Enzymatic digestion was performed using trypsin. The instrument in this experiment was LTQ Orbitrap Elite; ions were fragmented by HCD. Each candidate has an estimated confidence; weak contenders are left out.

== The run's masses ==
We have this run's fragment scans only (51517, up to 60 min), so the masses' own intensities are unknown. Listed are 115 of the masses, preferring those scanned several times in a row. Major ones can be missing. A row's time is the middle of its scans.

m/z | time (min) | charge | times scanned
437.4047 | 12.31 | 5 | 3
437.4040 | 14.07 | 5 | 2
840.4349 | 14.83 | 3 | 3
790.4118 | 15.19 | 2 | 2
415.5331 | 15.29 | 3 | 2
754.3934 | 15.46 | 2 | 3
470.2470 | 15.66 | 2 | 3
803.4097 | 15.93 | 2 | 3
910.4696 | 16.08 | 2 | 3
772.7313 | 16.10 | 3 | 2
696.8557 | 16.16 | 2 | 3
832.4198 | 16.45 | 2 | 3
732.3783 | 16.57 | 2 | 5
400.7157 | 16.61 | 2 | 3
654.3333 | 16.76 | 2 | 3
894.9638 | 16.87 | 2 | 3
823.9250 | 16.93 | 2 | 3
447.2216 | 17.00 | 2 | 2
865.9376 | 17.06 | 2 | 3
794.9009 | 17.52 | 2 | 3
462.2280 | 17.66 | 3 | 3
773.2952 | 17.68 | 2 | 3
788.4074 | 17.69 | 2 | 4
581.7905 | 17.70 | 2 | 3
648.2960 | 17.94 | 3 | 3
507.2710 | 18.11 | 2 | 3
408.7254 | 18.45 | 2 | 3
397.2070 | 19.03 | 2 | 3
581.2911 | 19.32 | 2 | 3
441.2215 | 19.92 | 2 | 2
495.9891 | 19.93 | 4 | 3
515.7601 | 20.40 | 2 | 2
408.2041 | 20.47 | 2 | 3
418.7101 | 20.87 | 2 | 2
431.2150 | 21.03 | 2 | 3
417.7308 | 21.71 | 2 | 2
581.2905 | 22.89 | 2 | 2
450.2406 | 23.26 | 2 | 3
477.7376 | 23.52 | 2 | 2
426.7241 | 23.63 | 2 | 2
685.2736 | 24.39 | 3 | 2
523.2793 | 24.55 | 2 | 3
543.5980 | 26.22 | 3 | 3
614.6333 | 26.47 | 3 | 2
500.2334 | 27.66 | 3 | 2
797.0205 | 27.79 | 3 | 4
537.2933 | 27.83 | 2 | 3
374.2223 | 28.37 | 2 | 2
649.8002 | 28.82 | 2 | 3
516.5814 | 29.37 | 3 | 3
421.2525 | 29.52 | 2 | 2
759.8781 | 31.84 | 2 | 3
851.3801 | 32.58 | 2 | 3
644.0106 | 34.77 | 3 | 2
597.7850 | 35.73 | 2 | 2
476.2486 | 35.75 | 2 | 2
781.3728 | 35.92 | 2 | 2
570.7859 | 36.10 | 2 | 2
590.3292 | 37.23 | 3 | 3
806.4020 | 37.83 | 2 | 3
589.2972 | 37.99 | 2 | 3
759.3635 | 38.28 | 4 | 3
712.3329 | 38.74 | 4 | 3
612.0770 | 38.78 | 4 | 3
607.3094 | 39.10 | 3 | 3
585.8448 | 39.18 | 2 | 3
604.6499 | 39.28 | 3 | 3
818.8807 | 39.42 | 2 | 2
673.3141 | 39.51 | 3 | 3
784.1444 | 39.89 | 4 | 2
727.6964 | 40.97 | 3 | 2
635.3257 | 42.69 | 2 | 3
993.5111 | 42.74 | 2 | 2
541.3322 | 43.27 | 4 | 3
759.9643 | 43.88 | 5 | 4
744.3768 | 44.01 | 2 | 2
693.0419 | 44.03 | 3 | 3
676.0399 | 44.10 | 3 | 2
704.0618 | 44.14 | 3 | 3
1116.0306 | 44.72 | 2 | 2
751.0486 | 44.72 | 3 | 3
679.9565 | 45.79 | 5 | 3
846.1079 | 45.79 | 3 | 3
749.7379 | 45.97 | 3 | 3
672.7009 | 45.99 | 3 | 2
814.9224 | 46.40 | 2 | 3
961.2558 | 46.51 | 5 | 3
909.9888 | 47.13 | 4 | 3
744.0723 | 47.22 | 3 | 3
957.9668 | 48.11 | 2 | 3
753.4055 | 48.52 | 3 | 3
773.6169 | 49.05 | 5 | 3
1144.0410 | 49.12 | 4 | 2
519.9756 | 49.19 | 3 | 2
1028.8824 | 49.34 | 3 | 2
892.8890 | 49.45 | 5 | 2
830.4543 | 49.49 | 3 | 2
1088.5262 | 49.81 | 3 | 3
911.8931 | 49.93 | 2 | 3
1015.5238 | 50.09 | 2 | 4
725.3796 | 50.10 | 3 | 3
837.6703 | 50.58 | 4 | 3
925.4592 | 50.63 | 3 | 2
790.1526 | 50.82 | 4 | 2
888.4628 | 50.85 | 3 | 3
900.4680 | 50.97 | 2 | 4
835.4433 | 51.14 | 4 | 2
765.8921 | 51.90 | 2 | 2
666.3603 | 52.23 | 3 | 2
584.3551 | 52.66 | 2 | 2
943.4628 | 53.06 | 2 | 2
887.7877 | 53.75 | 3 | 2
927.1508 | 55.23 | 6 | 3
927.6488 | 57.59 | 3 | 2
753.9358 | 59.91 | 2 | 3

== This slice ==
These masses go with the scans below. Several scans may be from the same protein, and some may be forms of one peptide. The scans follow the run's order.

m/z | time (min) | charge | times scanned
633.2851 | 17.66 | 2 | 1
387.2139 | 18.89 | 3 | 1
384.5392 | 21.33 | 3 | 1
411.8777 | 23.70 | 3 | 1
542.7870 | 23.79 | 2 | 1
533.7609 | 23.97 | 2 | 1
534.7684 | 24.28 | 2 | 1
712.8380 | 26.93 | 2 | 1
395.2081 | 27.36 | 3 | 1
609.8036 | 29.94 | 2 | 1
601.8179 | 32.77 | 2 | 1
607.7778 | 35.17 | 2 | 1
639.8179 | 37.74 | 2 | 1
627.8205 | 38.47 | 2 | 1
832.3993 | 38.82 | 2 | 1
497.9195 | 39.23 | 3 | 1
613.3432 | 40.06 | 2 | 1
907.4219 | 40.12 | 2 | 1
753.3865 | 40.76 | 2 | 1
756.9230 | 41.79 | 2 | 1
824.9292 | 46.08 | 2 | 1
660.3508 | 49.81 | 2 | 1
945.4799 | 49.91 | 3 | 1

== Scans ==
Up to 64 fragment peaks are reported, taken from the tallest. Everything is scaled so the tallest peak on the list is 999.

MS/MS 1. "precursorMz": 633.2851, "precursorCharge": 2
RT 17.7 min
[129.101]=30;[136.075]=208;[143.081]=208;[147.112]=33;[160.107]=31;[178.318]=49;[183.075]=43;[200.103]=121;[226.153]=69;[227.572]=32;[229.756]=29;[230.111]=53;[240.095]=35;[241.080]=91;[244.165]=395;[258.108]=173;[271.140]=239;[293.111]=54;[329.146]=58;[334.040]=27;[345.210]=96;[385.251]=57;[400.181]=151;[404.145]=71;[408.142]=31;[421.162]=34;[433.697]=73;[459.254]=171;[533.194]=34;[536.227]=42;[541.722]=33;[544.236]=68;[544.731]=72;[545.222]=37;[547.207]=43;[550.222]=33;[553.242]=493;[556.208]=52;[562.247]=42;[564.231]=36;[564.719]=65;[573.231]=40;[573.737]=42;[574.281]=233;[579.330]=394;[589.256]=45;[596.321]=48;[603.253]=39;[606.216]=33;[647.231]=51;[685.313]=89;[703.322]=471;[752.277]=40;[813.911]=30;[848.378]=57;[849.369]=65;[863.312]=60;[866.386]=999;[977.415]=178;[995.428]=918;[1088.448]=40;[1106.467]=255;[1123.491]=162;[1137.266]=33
Annotated peaks: 147.112: y1, 244.165: y2, 345.210: y3, 459.254: y4, 574.281: y5, 703.322: y6, 866.386: y7, 433.697: y7++, 995.428: y8, 1123.491: y9, 562.247: y9++, 143.081: b2, 271.140: b3, 400.181: b4, 129.101: y1-H2O, 226.153: y2-H2O, 685.313: y6-H2O, 848.378: y7-H2O, 977.415: y8-H2O, 1106.467: y9-NH3, 553.242: y9-H2O++, 589.256: y10-NH3++, 200.103: int(AQ), 230.111: int(QE-CO), 240.095: int(QE-H2O), 258.108: int(QE), 293.111: int(EY), 329.146: int(AQE), 408.142: int(YEN(+0.98)), 136.075: imm. Y
Likeliest peptide: AAQEYEN(+0.98)NTPK (prob. 0.95)

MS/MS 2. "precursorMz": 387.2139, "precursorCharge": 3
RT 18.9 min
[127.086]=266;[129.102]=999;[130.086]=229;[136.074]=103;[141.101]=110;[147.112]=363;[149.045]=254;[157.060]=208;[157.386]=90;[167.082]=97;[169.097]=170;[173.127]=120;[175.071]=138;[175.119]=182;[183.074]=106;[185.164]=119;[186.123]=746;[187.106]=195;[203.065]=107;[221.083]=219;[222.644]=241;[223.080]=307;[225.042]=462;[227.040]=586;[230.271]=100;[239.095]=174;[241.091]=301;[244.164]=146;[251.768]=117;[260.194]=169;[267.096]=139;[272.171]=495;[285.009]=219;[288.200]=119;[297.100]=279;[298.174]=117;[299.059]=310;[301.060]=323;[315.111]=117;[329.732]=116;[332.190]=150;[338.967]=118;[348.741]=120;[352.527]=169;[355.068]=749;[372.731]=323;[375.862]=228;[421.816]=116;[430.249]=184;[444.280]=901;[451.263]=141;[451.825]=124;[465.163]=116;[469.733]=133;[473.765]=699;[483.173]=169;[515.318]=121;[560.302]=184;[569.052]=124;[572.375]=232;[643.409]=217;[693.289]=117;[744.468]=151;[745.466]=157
Annotated peaks: 147.112: y1, 260.194: y2, 444.280: y4, 222.644: y4++, 572.375: y5, 643.409: y6, 744.468: y7, 372.731: y7++, 430.249: y8++, 473.765: y9++, 129.102: y1-H2O, 130.086: y1-NH3, 186.123: a2, 298.174: int(PSL)
Likeliest peptide: NVSDTAKPSLK (prob. 0.99)

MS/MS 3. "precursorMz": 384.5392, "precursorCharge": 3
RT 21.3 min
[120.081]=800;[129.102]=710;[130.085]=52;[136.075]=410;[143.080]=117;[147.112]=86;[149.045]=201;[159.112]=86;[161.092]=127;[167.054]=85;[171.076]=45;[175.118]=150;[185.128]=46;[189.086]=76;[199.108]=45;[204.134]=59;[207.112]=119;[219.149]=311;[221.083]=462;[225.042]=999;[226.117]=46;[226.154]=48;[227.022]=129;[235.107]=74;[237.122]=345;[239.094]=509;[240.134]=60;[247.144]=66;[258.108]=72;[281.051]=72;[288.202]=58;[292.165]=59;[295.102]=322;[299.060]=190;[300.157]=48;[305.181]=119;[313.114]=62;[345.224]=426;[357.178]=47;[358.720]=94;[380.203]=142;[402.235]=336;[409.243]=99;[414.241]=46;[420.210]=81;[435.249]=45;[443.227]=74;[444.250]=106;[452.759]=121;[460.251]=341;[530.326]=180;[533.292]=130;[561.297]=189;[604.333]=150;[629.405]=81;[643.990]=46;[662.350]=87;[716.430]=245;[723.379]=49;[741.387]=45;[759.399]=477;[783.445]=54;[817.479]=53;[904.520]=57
Annotated peaks: 175.118: y1, 288.202: y2, 345.224: y3, 460.251: y4, 561.297: y5, 662.350: y6, 759.399: y7, 380.203: y7++, 444.250: y8++, 443.227: y4-NH3, 741.387: y7-H2O, 435.249: y8-H2O++, 237.122: a2, 300.157: int(PTT), 136.075: imm. Y
Likeliest peptide: TYKPTTN(+0.98)GLR (prob. 0.99)

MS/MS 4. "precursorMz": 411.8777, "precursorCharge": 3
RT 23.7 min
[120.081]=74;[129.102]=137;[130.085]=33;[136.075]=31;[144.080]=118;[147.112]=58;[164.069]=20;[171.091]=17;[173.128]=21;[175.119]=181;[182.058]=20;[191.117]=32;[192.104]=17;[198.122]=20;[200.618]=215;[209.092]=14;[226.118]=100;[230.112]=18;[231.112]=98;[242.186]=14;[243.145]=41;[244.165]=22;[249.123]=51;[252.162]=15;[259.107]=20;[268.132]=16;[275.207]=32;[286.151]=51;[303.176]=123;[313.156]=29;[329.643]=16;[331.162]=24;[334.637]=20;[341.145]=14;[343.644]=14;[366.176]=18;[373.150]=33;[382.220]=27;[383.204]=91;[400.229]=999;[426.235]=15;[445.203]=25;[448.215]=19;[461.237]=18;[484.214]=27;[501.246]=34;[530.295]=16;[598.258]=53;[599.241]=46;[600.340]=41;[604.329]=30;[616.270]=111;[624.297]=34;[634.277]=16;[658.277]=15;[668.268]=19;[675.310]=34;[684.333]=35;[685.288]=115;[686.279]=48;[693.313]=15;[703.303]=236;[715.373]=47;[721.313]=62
Annotated peaks: 175.119: y1, 303.176: y2, 400.229: y3, 200.618: y3++, 600.340: y5, 715.373: y6, 634.277: b5, 721.313: b6, 286.151: y2-NH3, 382.220: y3-H2O, 383.204: y3-NH3, 192.104: y3-NH3++, 259.107: b2-H2O, 373.150: b3-H2O, 501.246: b4-H2O, 616.270: b5-H2O, 703.303: b6-H2O, 249.123: a2, 198.122: int(PQ-CO), 226.118: int(PQ), 243.145: int(NK), 331.162: int(KDS), 426.235: int(SLPQ), 445.203: int(NKDS), 120.081: imm. F
Likeliest peptide: EFNKDSLPQR (prob. 0.99)

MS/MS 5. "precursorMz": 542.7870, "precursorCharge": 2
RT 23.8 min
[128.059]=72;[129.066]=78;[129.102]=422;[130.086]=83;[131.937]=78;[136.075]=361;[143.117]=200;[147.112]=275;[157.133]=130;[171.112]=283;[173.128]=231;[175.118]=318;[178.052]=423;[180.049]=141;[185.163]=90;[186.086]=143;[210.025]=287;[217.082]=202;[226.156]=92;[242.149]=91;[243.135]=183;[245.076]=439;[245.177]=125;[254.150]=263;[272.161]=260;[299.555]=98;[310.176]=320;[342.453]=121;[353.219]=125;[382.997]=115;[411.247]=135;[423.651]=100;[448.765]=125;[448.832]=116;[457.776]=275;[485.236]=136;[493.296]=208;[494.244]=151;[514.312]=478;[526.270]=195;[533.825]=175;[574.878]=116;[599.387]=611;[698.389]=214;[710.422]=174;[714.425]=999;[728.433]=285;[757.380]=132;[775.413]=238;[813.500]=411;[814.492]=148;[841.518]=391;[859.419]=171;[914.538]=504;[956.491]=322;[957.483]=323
Annotated peaks: 147.112: y1, 310.176: y2, 859.419: y7, 956.491: y8, 226.156: b2, 775.413: b7, 129.102: y1-H2O, 130.086: y1-NH3, 757.380: b7-H2O, 136.075: imm. Y
Likeliest peptide: KPASIYDYK (prob. 0.45)

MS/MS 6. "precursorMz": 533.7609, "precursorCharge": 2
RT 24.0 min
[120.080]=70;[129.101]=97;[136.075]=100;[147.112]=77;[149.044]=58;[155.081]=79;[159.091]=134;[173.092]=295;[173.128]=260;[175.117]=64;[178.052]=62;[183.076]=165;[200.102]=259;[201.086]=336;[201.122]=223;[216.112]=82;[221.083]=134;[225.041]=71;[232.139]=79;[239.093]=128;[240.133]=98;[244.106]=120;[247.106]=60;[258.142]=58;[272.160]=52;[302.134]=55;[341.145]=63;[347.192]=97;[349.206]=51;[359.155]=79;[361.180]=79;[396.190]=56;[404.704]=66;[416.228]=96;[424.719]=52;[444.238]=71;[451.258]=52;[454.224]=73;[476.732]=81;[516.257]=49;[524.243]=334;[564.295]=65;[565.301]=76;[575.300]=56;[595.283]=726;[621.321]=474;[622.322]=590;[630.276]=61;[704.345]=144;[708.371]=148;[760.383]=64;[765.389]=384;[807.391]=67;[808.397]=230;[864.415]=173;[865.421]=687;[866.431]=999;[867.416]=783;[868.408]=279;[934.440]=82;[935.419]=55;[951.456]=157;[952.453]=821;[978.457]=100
Annotated peaks: 175.117: y1, 232.139: y2, 361.180: y3, 524.243: y4, 595.283: y5, 708.371: y6, 765.389: y7, 866.431: y8, 201.086: b2, 302.134: b3, 359.155: b4, 424.719: y8-H2O++, 978.457: y9-NH3, 183.076: b2-H2O, 341.145: b4-H2O, 454.224: b5-H2O, 173.092: a2, 272.160: int(TGI), 136.075: imm. Y
Likeliest peptide: AETGIAYEGR (prob. 0.99)

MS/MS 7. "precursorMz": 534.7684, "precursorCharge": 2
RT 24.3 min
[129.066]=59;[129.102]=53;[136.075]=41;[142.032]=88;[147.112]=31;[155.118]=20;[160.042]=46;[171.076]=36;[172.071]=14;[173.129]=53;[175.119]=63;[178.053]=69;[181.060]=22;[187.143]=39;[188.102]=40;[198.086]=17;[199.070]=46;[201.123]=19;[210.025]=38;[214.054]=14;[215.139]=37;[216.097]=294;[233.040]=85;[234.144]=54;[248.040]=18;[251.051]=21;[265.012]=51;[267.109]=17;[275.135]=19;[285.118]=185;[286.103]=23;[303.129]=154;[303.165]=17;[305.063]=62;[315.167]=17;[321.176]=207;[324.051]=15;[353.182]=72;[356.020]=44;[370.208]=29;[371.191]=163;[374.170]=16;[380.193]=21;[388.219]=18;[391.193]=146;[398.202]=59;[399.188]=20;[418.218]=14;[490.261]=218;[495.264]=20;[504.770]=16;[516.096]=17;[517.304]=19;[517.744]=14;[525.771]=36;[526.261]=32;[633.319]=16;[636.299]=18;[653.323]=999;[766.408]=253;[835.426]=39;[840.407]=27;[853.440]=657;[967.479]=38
Annotated peaks: 175.119: y1, 391.193: y3, 490.261: y4, 653.323: y5, 766.408: y6, 853.440: y7, 967.479: y8, 216.097: b2, 303.129: b3, 374.170: y3-NH3, 636.299: y5-NH3, 835.426: y7-H2O, 418.218: y7-H2O++, 198.086: b2-H2O, 199.070: b2-NH3, 285.118: b3-H2O, 286.103: b3-NH3, 398.202: b4-H2O, 399.188: b4-NH3, 188.102: a2, 275.135: a3, 173.129: int(SI-CO), 201.123: int(SI), 315.167: int(NSI), 136.075: imm. Y
Likeliest peptide: TNSIYVSER (prob. 0.99)

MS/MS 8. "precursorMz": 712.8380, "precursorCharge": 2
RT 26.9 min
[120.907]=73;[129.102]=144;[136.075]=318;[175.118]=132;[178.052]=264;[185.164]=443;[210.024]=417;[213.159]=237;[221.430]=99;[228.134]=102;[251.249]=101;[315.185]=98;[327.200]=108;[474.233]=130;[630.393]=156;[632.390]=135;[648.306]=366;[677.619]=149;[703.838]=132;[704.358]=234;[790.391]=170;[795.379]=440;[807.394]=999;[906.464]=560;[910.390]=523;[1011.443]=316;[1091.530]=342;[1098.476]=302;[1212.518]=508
Annotated peaks: 175.118: y1, 648.306: y6, 910.390: y8, 1011.443: y9, 1098.476: y10, 1212.518: y11, 213.159: b2, 327.200: b3, 185.164: a2, 703.838: precursor-H2O++, 228.134: int(LN)
Likeliest peptide: VLNSTDFGSSQNR (prob. 0.99)

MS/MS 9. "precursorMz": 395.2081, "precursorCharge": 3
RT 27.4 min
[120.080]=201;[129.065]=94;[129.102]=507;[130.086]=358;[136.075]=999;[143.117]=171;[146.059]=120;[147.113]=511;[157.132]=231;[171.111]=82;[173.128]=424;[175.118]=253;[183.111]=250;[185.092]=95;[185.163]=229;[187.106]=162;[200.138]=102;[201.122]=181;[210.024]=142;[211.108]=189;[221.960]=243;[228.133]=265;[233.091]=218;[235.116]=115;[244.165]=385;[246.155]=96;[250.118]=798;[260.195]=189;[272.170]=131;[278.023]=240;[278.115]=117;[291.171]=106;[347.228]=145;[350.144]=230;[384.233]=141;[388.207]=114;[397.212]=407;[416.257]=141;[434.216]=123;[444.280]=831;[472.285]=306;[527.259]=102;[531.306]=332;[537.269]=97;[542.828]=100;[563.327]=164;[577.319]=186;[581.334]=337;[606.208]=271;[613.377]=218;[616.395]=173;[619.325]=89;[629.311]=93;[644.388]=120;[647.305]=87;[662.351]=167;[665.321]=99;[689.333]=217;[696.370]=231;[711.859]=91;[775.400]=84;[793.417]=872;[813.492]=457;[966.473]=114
Annotated peaks: 147.113: y1, 260.195: y2, 347.228: y3, 444.280: y4, 581.334: y5, 291.171: y5++, 696.370: y6, 793.417: y7, 397.212: y7++, 228.133: b2, 129.102: y1-H2O, 130.086: y1-NH3, 563.327: y5-H2O, 775.400: y7-H2O, 388.207: y7-H2O++, 211.108: b2-NH3, 200.138: a2, 350.144: int(PDH), 136.075: imm. Y
Likeliest peptide: LNYPDHPSLK (prob. 0.99)

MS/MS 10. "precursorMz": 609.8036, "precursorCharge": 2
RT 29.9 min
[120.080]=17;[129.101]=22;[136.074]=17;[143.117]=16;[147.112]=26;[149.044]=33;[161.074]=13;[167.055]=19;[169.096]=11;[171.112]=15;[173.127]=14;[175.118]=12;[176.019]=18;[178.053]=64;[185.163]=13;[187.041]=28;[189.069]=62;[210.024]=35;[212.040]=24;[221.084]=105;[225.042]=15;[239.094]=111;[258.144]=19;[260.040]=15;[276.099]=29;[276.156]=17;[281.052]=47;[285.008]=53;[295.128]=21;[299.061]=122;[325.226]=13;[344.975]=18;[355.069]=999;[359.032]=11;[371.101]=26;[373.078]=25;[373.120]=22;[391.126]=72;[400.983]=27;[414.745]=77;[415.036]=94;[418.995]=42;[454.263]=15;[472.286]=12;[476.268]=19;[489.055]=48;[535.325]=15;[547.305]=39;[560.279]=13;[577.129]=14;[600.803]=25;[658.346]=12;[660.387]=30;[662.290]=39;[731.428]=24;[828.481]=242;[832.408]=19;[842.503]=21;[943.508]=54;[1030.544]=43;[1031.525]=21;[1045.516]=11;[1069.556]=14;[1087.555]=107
Annotated peaks: 147.112: y1, 276.156: y2, 476.268: y4, 547.305: y5, 660.387: y6, 731.428: y7, 828.481: y8, 414.745: y8++, 943.508: y9, 1030.544: y10, 1087.555: y11, 189.069: b2, 276.099: b3, 391.126: b4, 129.101: y1-H2O, 258.144: y2-H2O, 1069.556: y11-H2O, 373.120: b4-H2O, 161.074: a2, 600.803: precursor-H2O++, 454.263: int(PALAT)
Likeliest peptide: MGSDPALATVEK (prob. 0.99)

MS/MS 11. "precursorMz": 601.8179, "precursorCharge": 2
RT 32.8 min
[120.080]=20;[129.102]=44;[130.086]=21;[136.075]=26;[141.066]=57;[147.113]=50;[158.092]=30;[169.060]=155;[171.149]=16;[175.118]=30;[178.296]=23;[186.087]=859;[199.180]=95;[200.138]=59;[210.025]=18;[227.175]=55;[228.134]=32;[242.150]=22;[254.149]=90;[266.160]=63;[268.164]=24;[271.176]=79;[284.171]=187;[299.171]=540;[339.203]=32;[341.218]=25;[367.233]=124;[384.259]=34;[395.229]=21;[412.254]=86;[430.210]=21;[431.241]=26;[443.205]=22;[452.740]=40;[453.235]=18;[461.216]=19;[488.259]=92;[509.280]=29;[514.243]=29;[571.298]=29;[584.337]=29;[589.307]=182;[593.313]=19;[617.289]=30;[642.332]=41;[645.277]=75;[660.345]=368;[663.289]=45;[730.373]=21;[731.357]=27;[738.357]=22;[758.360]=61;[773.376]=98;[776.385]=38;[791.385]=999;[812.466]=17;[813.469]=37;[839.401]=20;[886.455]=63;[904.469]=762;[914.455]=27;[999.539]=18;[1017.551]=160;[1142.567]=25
Annotated peaks: 147.113: y1, 284.171: y2, 431.241: y3, 488.259: y4, 589.307: y5, 660.345: y6, 791.385: y7, 904.469: y8, 452.740: y8++, 1017.551: y9, 509.280: y9++, 186.087: b2, 299.171: b3, 412.254: b4, 129.102: y1-H2O, 130.086: y1-NH3, 266.160: y2-H2O, 571.298: y5-H2O, 642.332: y6-H2O, 773.376: y7-H2O, 886.455: y8-H2O, 999.539: y9-H2O, 169.060: b2-NH3, 395.229: b4-NH3, 158.092: a2, 271.176: a3, 384.259: a4, 199.180: int(II-CO), 200.138: int(NI-CO), 227.175: int(II), 228.134: int(NI), 341.218: int(NII), 443.205: int(TGFH), 120.080: imm. F
Likeliest peptide: ANIIMATGFHK (prob. 0.99)

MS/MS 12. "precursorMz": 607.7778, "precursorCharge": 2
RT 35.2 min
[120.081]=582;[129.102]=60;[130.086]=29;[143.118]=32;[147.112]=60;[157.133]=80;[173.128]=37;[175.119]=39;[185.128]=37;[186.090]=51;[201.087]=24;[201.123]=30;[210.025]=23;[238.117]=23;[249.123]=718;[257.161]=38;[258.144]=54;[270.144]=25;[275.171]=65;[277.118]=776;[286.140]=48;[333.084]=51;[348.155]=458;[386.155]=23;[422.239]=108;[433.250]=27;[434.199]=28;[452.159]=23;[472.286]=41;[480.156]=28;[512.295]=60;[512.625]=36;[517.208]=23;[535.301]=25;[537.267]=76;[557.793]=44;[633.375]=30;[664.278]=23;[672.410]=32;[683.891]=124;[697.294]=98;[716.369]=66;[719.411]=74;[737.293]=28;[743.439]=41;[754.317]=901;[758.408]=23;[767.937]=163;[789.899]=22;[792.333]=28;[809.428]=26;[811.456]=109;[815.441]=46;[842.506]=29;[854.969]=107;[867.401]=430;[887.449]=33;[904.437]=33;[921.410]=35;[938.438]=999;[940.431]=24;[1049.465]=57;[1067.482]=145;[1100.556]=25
Annotated peaks: 147.112: y1, 275.171: y2, 422.239: y3, 537.267: y4, 697.294: y5, 754.317: y6, 867.401: y7, 938.438: y8, 1067.482: y9, 277.118: b2, 348.155: b3, 129.102: y1-H2O, 130.086: y1-NH3, 257.161: y2-H2O, 258.144: y2-NH3, 737.293: y6-NH3, 921.410: y8-NH3, 1049.465: y9-H2O, 249.123: a2, 157.133: int(AL-CO), 185.128: int(AL), 201.087: int(EA), 333.084: int(GC(+57.02)D), 480.156: int(GC(+57.02)DF), 120.081: imm. F
Likeliest peptide: FEALGC(+57.02)DFQK (prob. 0.99)

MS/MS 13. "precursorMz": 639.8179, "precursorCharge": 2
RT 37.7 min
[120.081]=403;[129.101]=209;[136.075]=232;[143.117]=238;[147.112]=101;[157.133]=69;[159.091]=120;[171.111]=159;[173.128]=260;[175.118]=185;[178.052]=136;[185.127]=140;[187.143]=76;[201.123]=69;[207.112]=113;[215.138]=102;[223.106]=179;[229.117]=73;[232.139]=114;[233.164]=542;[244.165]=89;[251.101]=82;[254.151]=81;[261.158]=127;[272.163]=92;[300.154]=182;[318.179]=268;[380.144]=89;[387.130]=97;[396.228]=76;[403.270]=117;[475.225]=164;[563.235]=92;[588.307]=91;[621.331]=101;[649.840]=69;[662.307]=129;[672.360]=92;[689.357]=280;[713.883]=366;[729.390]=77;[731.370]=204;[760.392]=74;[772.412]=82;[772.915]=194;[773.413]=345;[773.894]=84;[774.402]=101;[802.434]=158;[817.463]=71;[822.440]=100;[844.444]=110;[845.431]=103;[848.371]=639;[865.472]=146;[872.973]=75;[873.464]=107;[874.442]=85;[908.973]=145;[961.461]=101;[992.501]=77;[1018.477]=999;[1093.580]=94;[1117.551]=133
Annotated peaks: 175.118: y1, 232.139: y2, 563.235: y5, 662.307: y6, 848.371: y8, 961.461: y9, 1018.477: y10, 261.158: b2, 318.179: b3, 233.164: a2, 300.154: int(IGE), 120.081: imm. F
Likeliest peptide: FIGIGEVSEDGR (prob. 0.99)

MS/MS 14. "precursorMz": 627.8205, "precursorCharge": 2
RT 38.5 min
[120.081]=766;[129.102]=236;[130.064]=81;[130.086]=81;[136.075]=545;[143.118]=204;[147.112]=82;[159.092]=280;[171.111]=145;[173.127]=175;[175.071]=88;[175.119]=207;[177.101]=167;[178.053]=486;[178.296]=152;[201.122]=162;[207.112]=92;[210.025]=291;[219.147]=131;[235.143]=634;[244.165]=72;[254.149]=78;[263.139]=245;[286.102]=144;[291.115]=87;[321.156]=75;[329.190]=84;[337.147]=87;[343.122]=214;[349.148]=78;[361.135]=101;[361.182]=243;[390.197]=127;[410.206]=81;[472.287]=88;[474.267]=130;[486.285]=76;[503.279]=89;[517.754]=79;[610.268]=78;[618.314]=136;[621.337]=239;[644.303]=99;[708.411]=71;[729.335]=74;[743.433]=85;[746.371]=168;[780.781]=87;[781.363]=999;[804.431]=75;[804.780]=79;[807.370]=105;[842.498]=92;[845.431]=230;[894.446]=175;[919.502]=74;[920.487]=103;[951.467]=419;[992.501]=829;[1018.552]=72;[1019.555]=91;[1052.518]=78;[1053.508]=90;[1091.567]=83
Annotated peaks: 147.112: y1, 390.197: y4, 503.279: y5, 618.314: y6, 746.371: y7, 845.431: y8, 992.501: y9, 1091.567: y10, 263.139: b2, 410.206: b3, 129.102: y1-H2O, 130.086: y1-NH3, 729.335: y7-NH3, 235.143: a2, 474.267: int(VFVQ), 120.081: imm. F, 136.075: imm. Y
Likeliest peptide: YVFVQDLGADK (prob. 0.99)

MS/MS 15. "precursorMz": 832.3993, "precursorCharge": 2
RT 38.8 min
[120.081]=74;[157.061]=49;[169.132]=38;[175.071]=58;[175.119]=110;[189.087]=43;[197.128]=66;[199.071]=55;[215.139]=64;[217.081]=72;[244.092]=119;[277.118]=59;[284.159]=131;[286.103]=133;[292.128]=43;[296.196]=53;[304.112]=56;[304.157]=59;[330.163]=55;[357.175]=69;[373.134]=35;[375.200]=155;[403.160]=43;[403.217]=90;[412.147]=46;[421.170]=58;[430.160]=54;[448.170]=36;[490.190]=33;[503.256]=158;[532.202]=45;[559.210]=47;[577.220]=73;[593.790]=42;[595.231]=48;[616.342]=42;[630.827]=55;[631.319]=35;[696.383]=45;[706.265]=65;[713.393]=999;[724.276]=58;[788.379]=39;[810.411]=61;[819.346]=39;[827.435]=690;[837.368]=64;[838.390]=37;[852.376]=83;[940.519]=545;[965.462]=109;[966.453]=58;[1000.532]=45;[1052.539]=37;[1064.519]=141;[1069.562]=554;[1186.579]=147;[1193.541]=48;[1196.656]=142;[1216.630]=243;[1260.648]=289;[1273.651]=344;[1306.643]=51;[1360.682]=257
Annotated peaks: 175.119: y1, 304.157: y2, 375.200: y3, 503.256: y4, 616.342: y5, 713.393: y6, 827.435: y7, 940.519: y8, 1069.562: y9, 1216.630: y10, 1273.651: y11, 1360.682: y12, 175.071: b2, 304.112: b3, 448.170: b5, 595.231: b6, 724.276: b7, 837.368: b8, 810.411: y7-NH3, 1052.539: y9-NH3, 157.061: b2-H2O, 286.103: b3-H2O, 373.134: b4-H2O, 430.160: b5-H2O, 577.220: b6-H2O, 706.265: b7-H2O, 819.346: b8-H2O, 189.087: int(SE-CO), 199.071: int(SE-H2O), 217.081: int(SE), 277.118: int(FE), 292.128: int(SGF), 357.175: int(ELN), 421.170: int(ESGF), 120.081: imm. F
Likeliest peptide: SSESGFELNPIQAER (prob. 0.99)

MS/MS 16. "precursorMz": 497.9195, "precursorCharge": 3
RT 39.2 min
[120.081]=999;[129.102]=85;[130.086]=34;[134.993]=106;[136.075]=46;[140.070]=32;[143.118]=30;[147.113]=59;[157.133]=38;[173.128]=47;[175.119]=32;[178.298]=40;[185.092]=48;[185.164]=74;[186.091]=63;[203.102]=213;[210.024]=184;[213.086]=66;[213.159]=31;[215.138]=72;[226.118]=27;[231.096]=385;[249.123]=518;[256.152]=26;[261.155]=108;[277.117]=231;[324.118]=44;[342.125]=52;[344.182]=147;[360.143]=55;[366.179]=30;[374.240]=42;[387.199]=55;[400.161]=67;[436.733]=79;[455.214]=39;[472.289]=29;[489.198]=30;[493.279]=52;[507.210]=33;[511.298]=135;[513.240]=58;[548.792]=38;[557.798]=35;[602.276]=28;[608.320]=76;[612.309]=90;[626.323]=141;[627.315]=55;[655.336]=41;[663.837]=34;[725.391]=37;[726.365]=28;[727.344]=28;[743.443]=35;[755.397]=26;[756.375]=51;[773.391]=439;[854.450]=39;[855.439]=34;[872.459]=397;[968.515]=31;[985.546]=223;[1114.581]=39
Annotated peaks: 147.113: y1, 261.155: y2, 374.240: y3, 511.298: y4, 256.152: y4++, 626.323: y5, 773.391: y6, 387.199: y6++, 872.459: y7, 436.733: y7++, 985.546: y8, 493.279: y8++, 1114.581: y9, 557.798: y9++, 608.320: y10++, 277.117: b2, 507.210: b4, 129.102: y1-H2O, 130.086: y1-NH3, 854.450: y7-H2O, 855.439: y7-NH3, 968.515: y8-NH3, 548.792: y9-H2O++, 663.837: y11-H2O++, 489.198: b4-H2O, 602.276: b5-H2O, 249.123: a2, 185.164: int(IV-CO), 203.102: int(ET-CO), 213.086: int(ET-H2O), 213.159: int(IV), 231.096: int(ET), 344.182: int(TEI), 366.179: int(DHI), 400.161: int(FDH), 120.081: imm. F
Likeliest peptide: FETEIVFDHINK (prob. 0.99)

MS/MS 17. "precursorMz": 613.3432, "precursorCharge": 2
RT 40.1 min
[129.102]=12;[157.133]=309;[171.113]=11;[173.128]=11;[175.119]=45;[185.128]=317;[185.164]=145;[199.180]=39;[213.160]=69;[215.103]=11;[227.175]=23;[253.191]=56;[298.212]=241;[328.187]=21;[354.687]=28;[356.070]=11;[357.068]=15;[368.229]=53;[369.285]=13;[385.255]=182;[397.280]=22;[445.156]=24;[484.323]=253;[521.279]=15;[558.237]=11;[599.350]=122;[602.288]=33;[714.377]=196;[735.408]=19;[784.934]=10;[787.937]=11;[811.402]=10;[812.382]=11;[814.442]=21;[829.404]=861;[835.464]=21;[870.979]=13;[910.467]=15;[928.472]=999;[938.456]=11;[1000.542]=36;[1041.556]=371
Annotated peaks: 175.119: y1, 385.255: y3, 484.323: y4, 599.350: y5, 714.377: y6, 829.404: y7, 928.472: y8, 1041.556: y9, 521.279: y9++, 185.128: b2, 298.212: b3, 397.280: b4, 368.229: y3-NH3, 812.382: y7-NH3, 910.467: y8-H2O, 157.133: a2, 369.285: a4, 185.164: int(IV-CO), 199.180: int(LI-CO), 213.160: int(IV), 215.103: int(VD), 227.175: int(LI), 328.187: int(IVD), 445.156: int(VDDD)
Likeliest peptide: ALIVDDDVPIR (prob. 0.99)

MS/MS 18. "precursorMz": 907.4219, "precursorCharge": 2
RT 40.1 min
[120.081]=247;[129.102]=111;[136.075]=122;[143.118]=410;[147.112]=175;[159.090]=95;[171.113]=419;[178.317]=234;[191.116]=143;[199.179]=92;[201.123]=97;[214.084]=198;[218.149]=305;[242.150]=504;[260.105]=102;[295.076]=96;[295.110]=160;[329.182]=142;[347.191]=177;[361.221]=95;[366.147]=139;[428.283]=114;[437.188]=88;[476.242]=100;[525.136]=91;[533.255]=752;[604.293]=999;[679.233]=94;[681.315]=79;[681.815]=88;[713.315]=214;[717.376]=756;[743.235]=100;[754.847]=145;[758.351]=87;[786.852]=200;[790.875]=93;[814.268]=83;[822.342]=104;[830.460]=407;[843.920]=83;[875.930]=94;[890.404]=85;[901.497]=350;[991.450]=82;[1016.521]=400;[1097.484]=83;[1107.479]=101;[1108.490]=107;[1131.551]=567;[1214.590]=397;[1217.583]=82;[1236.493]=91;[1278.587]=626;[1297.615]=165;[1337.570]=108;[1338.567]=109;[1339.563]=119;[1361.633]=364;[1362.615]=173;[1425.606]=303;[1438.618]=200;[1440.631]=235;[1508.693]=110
Annotated peaks: 147.112: y1, 218.149: y2, 347.191: y3, 533.255: y5, 604.293: y6, 717.376: y7, 830.460: y8, 901.497: y9, 1016.521: y10, 1131.551: y11, 1278.587: y12, 713.315: y13++, 786.852: y14++, 171.113: b2, 242.150: b3, 129.102: y1-H2O, 201.123: y2-NH3, 329.182: y3-H2O, 1214.590: y12-CH4SO, 681.315: y13-CH4SO++, 1508.693: y14-CH4SO, 754.847: y14-CH4SO++, 1217.583: b12-CH4SO, 143.118: a2, 295.076: int(M(+15.99)M(+15.99)), 295.110: int(FM(+15.99)), 366.147: int(AFM(+15.99)), 120.081: imm. F, 681.815: y13-CH4SO++ isotope
Likeliest peptide: AVAFM(+15.99)M(+15.99)DDALLAGEEAK (prob. 0.99)

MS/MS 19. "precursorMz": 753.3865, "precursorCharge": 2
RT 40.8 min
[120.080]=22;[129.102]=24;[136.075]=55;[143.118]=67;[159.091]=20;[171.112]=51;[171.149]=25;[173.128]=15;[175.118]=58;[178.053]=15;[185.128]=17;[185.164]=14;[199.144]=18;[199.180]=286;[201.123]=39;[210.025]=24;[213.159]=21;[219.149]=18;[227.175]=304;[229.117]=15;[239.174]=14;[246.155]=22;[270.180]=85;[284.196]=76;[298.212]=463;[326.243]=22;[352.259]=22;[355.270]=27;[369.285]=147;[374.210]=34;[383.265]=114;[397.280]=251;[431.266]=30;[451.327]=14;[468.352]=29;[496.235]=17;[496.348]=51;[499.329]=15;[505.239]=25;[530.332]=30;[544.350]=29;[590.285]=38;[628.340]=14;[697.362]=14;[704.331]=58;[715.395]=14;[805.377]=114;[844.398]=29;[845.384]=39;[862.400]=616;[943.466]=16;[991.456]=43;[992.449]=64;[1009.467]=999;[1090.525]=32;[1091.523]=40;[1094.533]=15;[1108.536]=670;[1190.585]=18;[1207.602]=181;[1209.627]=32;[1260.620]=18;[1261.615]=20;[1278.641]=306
Annotated peaks: 175.118: y1, 1108.536: y10, 227.175: b2, 284.196: b3, 1091.523: y10-NH3, 199.180: a2, 120.080: imm. F
Likeliest peptide: IIGGGMPVGC(+57.02)FGGKR (prob. 0.80)
Probable co-eluting peptide: LIAVVFGTNSEQAR [z=2] - 246.155: y2, 298.212: b3, 397.280: b4, 496.348: b5, 590.285: y5, 704.331: y6, 805.377: y7, 862.400: y8, 1009.467: y9, 1207.602: y11, 1278.641: y12

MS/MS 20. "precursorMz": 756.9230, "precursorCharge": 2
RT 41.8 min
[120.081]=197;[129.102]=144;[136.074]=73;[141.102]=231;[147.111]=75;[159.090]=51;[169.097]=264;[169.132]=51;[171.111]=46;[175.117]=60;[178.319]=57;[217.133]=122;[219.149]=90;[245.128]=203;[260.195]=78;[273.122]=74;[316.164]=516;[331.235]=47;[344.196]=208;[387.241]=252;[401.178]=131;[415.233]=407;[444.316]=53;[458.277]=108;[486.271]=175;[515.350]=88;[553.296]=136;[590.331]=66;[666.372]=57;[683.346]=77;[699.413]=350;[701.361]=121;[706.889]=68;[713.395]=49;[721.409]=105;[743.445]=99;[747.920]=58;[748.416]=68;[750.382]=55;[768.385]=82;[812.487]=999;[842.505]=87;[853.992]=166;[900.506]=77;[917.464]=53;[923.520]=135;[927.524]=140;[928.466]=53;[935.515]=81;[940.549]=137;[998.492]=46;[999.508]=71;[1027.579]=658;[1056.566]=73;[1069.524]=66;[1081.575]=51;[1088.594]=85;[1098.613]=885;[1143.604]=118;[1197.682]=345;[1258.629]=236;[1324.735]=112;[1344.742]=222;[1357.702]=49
Annotated peaks: 147.111: y1, 260.195: y2, 331.235: y3, 444.316: y4, 515.350: y5, 812.487: y8, 940.549: y9, 1027.579: y10, 1098.613: y11, 1197.682: y12, 1344.742: y13, 721.409: y14++, 169.097: b2, 316.164: b3, 415.233: b4, 486.271: b5, 701.361: b7, 998.492: b10, 1069.524: b11, 129.102: y1-H2O, 923.520: y9-NH3, 1081.575: y11-NH3, 590.331: y12-H2O++, 683.346: b7-H2O, 141.102: a2, 387.241: a4, 458.277: a5, 747.920: precursor-H2O++, 748.416: precursor-NH3++, 171.111: int(VA), 217.133: int(PF-CO), 245.128: int(PF), 344.196: int(PFV), 553.296: int(PAEALA), 120.081: imm. F
Likeliest peptide: APFVASQPAEALALK (prob. 0.99)

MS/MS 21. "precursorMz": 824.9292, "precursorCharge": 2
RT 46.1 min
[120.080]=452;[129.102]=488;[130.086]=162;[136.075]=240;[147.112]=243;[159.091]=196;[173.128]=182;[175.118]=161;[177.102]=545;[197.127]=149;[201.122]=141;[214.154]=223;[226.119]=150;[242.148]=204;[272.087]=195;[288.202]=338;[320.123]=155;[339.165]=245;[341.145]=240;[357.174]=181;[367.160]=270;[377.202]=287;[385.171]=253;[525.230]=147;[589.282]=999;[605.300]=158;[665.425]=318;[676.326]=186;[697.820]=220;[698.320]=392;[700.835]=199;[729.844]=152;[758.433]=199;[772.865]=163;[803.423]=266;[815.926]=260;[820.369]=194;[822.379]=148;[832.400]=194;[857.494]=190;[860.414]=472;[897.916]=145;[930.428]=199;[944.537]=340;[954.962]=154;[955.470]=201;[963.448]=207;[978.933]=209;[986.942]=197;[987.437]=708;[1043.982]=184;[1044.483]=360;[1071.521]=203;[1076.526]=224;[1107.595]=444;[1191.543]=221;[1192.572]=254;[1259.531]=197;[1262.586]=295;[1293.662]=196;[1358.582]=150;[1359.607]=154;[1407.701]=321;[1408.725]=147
Annotated peaks: 175.118: y1, 288.202: y2, 758.433: y6, 857.494: y7, 944.537: y8, 1107.595: y9, 1293.662: y11, 1407.701: y12, 242.148: b2, 339.165: b3-NH3, 525.230: b5-NH3, 214.154: a2, 815.926: precursor-H2O++, 136.075: imm. Y
Likeliest peptide: QLNGEYSVELIDLR (prob. 0.99)

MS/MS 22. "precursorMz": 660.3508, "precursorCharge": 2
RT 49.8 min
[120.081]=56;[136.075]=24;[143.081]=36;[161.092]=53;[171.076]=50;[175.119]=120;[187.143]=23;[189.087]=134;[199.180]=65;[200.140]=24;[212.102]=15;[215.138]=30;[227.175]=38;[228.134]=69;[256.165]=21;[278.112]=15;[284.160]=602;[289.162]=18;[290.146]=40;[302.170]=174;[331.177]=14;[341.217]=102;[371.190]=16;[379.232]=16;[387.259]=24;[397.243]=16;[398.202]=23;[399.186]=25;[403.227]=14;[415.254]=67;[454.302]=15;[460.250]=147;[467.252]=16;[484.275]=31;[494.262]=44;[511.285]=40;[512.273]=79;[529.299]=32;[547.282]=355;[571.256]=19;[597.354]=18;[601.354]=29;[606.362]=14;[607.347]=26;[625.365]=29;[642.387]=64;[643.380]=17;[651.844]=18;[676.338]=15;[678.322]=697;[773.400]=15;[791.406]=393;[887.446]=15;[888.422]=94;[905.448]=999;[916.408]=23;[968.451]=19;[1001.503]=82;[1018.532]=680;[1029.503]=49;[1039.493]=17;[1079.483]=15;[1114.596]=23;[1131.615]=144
Annotated peaks: 175.119: y1, 290.146: y2, 403.227: y3, 460.250: y4, 547.282: y5, 678.322: y6, 791.406: y7, 905.448: y8, 1018.532: y9, 1131.615: y10, 189.087: b2, 302.170: b3, 415.254: b4, 529.299: b5, 642.387: b6, 773.400: y7-H2O, 887.446: y8-H2O, 888.422: y8-NH3, 1001.503: y9-NH3, 1114.596: y10-NH3, 171.076: b2-H2O, 284.160: b3-H2O, 397.243: b4-H2O, 511.285: b5-H2O, 512.273: b5-NH3, 161.092: a2, 387.259: a4, 651.844: precursor-NH3++, 187.143: int(TI-CO), 199.180: int(IL-CO), 200.140: int(LN-CO), 215.138: int(TI), 227.175: int(IL), 228.134: int(LN), 341.217: int(ILN), 454.302: int(ILNL)
Likeliest peptide: STILNLMSGLDR (prob. 0.99)

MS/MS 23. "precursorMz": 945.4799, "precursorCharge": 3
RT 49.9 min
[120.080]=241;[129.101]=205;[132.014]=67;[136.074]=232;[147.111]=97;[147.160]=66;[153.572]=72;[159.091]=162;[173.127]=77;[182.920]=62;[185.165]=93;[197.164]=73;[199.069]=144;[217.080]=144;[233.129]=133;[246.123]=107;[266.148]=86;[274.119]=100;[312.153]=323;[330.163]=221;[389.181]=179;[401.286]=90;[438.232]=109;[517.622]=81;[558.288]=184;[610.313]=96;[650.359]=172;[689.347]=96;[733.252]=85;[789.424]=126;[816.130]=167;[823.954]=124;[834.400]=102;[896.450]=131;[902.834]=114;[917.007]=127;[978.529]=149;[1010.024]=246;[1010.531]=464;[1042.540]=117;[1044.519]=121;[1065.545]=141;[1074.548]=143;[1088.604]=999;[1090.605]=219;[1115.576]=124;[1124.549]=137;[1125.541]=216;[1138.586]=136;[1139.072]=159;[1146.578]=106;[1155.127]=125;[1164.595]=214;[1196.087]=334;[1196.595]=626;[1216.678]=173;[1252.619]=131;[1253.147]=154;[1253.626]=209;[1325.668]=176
Annotated peaks: 401.286: y3, 1088.604: y10, 1216.678: y11, 823.954: y15++, 917.007: y17++, 1010.024: y19++, 1138.586: y21++, 1196.087: y22++, 1252.619: y23++, 217.080: b2, 330.163: b3, 1065.545: y20-NH3++, 199.069: b2-H2O, 312.153: b3-H2O, 136.074: imm. Y, 1010.531: y19++ isotope, 1196.595: y22++ isotope
Likeliest peptide: ESLLDEQEGADALM(+15.99)VKPAGAYLDIIR isolated at M+1 (prob. 0.90)

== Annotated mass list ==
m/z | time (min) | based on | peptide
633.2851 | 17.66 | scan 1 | AAQEYEN(+0.98)NTPK
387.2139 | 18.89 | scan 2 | NVSDTAKPSLK
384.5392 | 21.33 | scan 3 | TYKPTTN(+0.98)GLR
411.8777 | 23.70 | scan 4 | EFNKDSLPQR
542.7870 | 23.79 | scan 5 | KPASIYDYK (only a guess)
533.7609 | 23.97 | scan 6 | AETGIAYEGR
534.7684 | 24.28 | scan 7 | TNSIYVSER
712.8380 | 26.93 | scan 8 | VLNSTDFGSSQNR
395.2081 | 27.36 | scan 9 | LNYPDHPSLK
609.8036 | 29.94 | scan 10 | MGSDPALATVEK
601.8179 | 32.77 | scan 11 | ANIIMATGFHK
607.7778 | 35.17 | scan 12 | FEALGC(+57.02)DFQK
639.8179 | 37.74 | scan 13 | FIGIGEVSEDGR
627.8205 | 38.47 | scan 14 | YVFVQDLGADK
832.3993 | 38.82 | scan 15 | SSESGFELNPIQAER
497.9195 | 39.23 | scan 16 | FETEIVFDHINK
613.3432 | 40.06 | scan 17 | ALIVDDDVPIR
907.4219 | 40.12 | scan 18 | AVAFM(+15.99)M(+15.99)DDALLAGEEAK
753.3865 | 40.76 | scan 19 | IIGGGMPVGC(+57.02)FGGKR (uncertain)
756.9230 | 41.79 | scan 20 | APFVASQPAEALALK
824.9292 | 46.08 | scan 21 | QLNGEYSVELIDLR
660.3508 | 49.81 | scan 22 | STILNLMSGLDR
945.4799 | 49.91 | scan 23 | ESLLDEQEGADALM(+15.99)VKPAGAYLDIIR isolated at M+1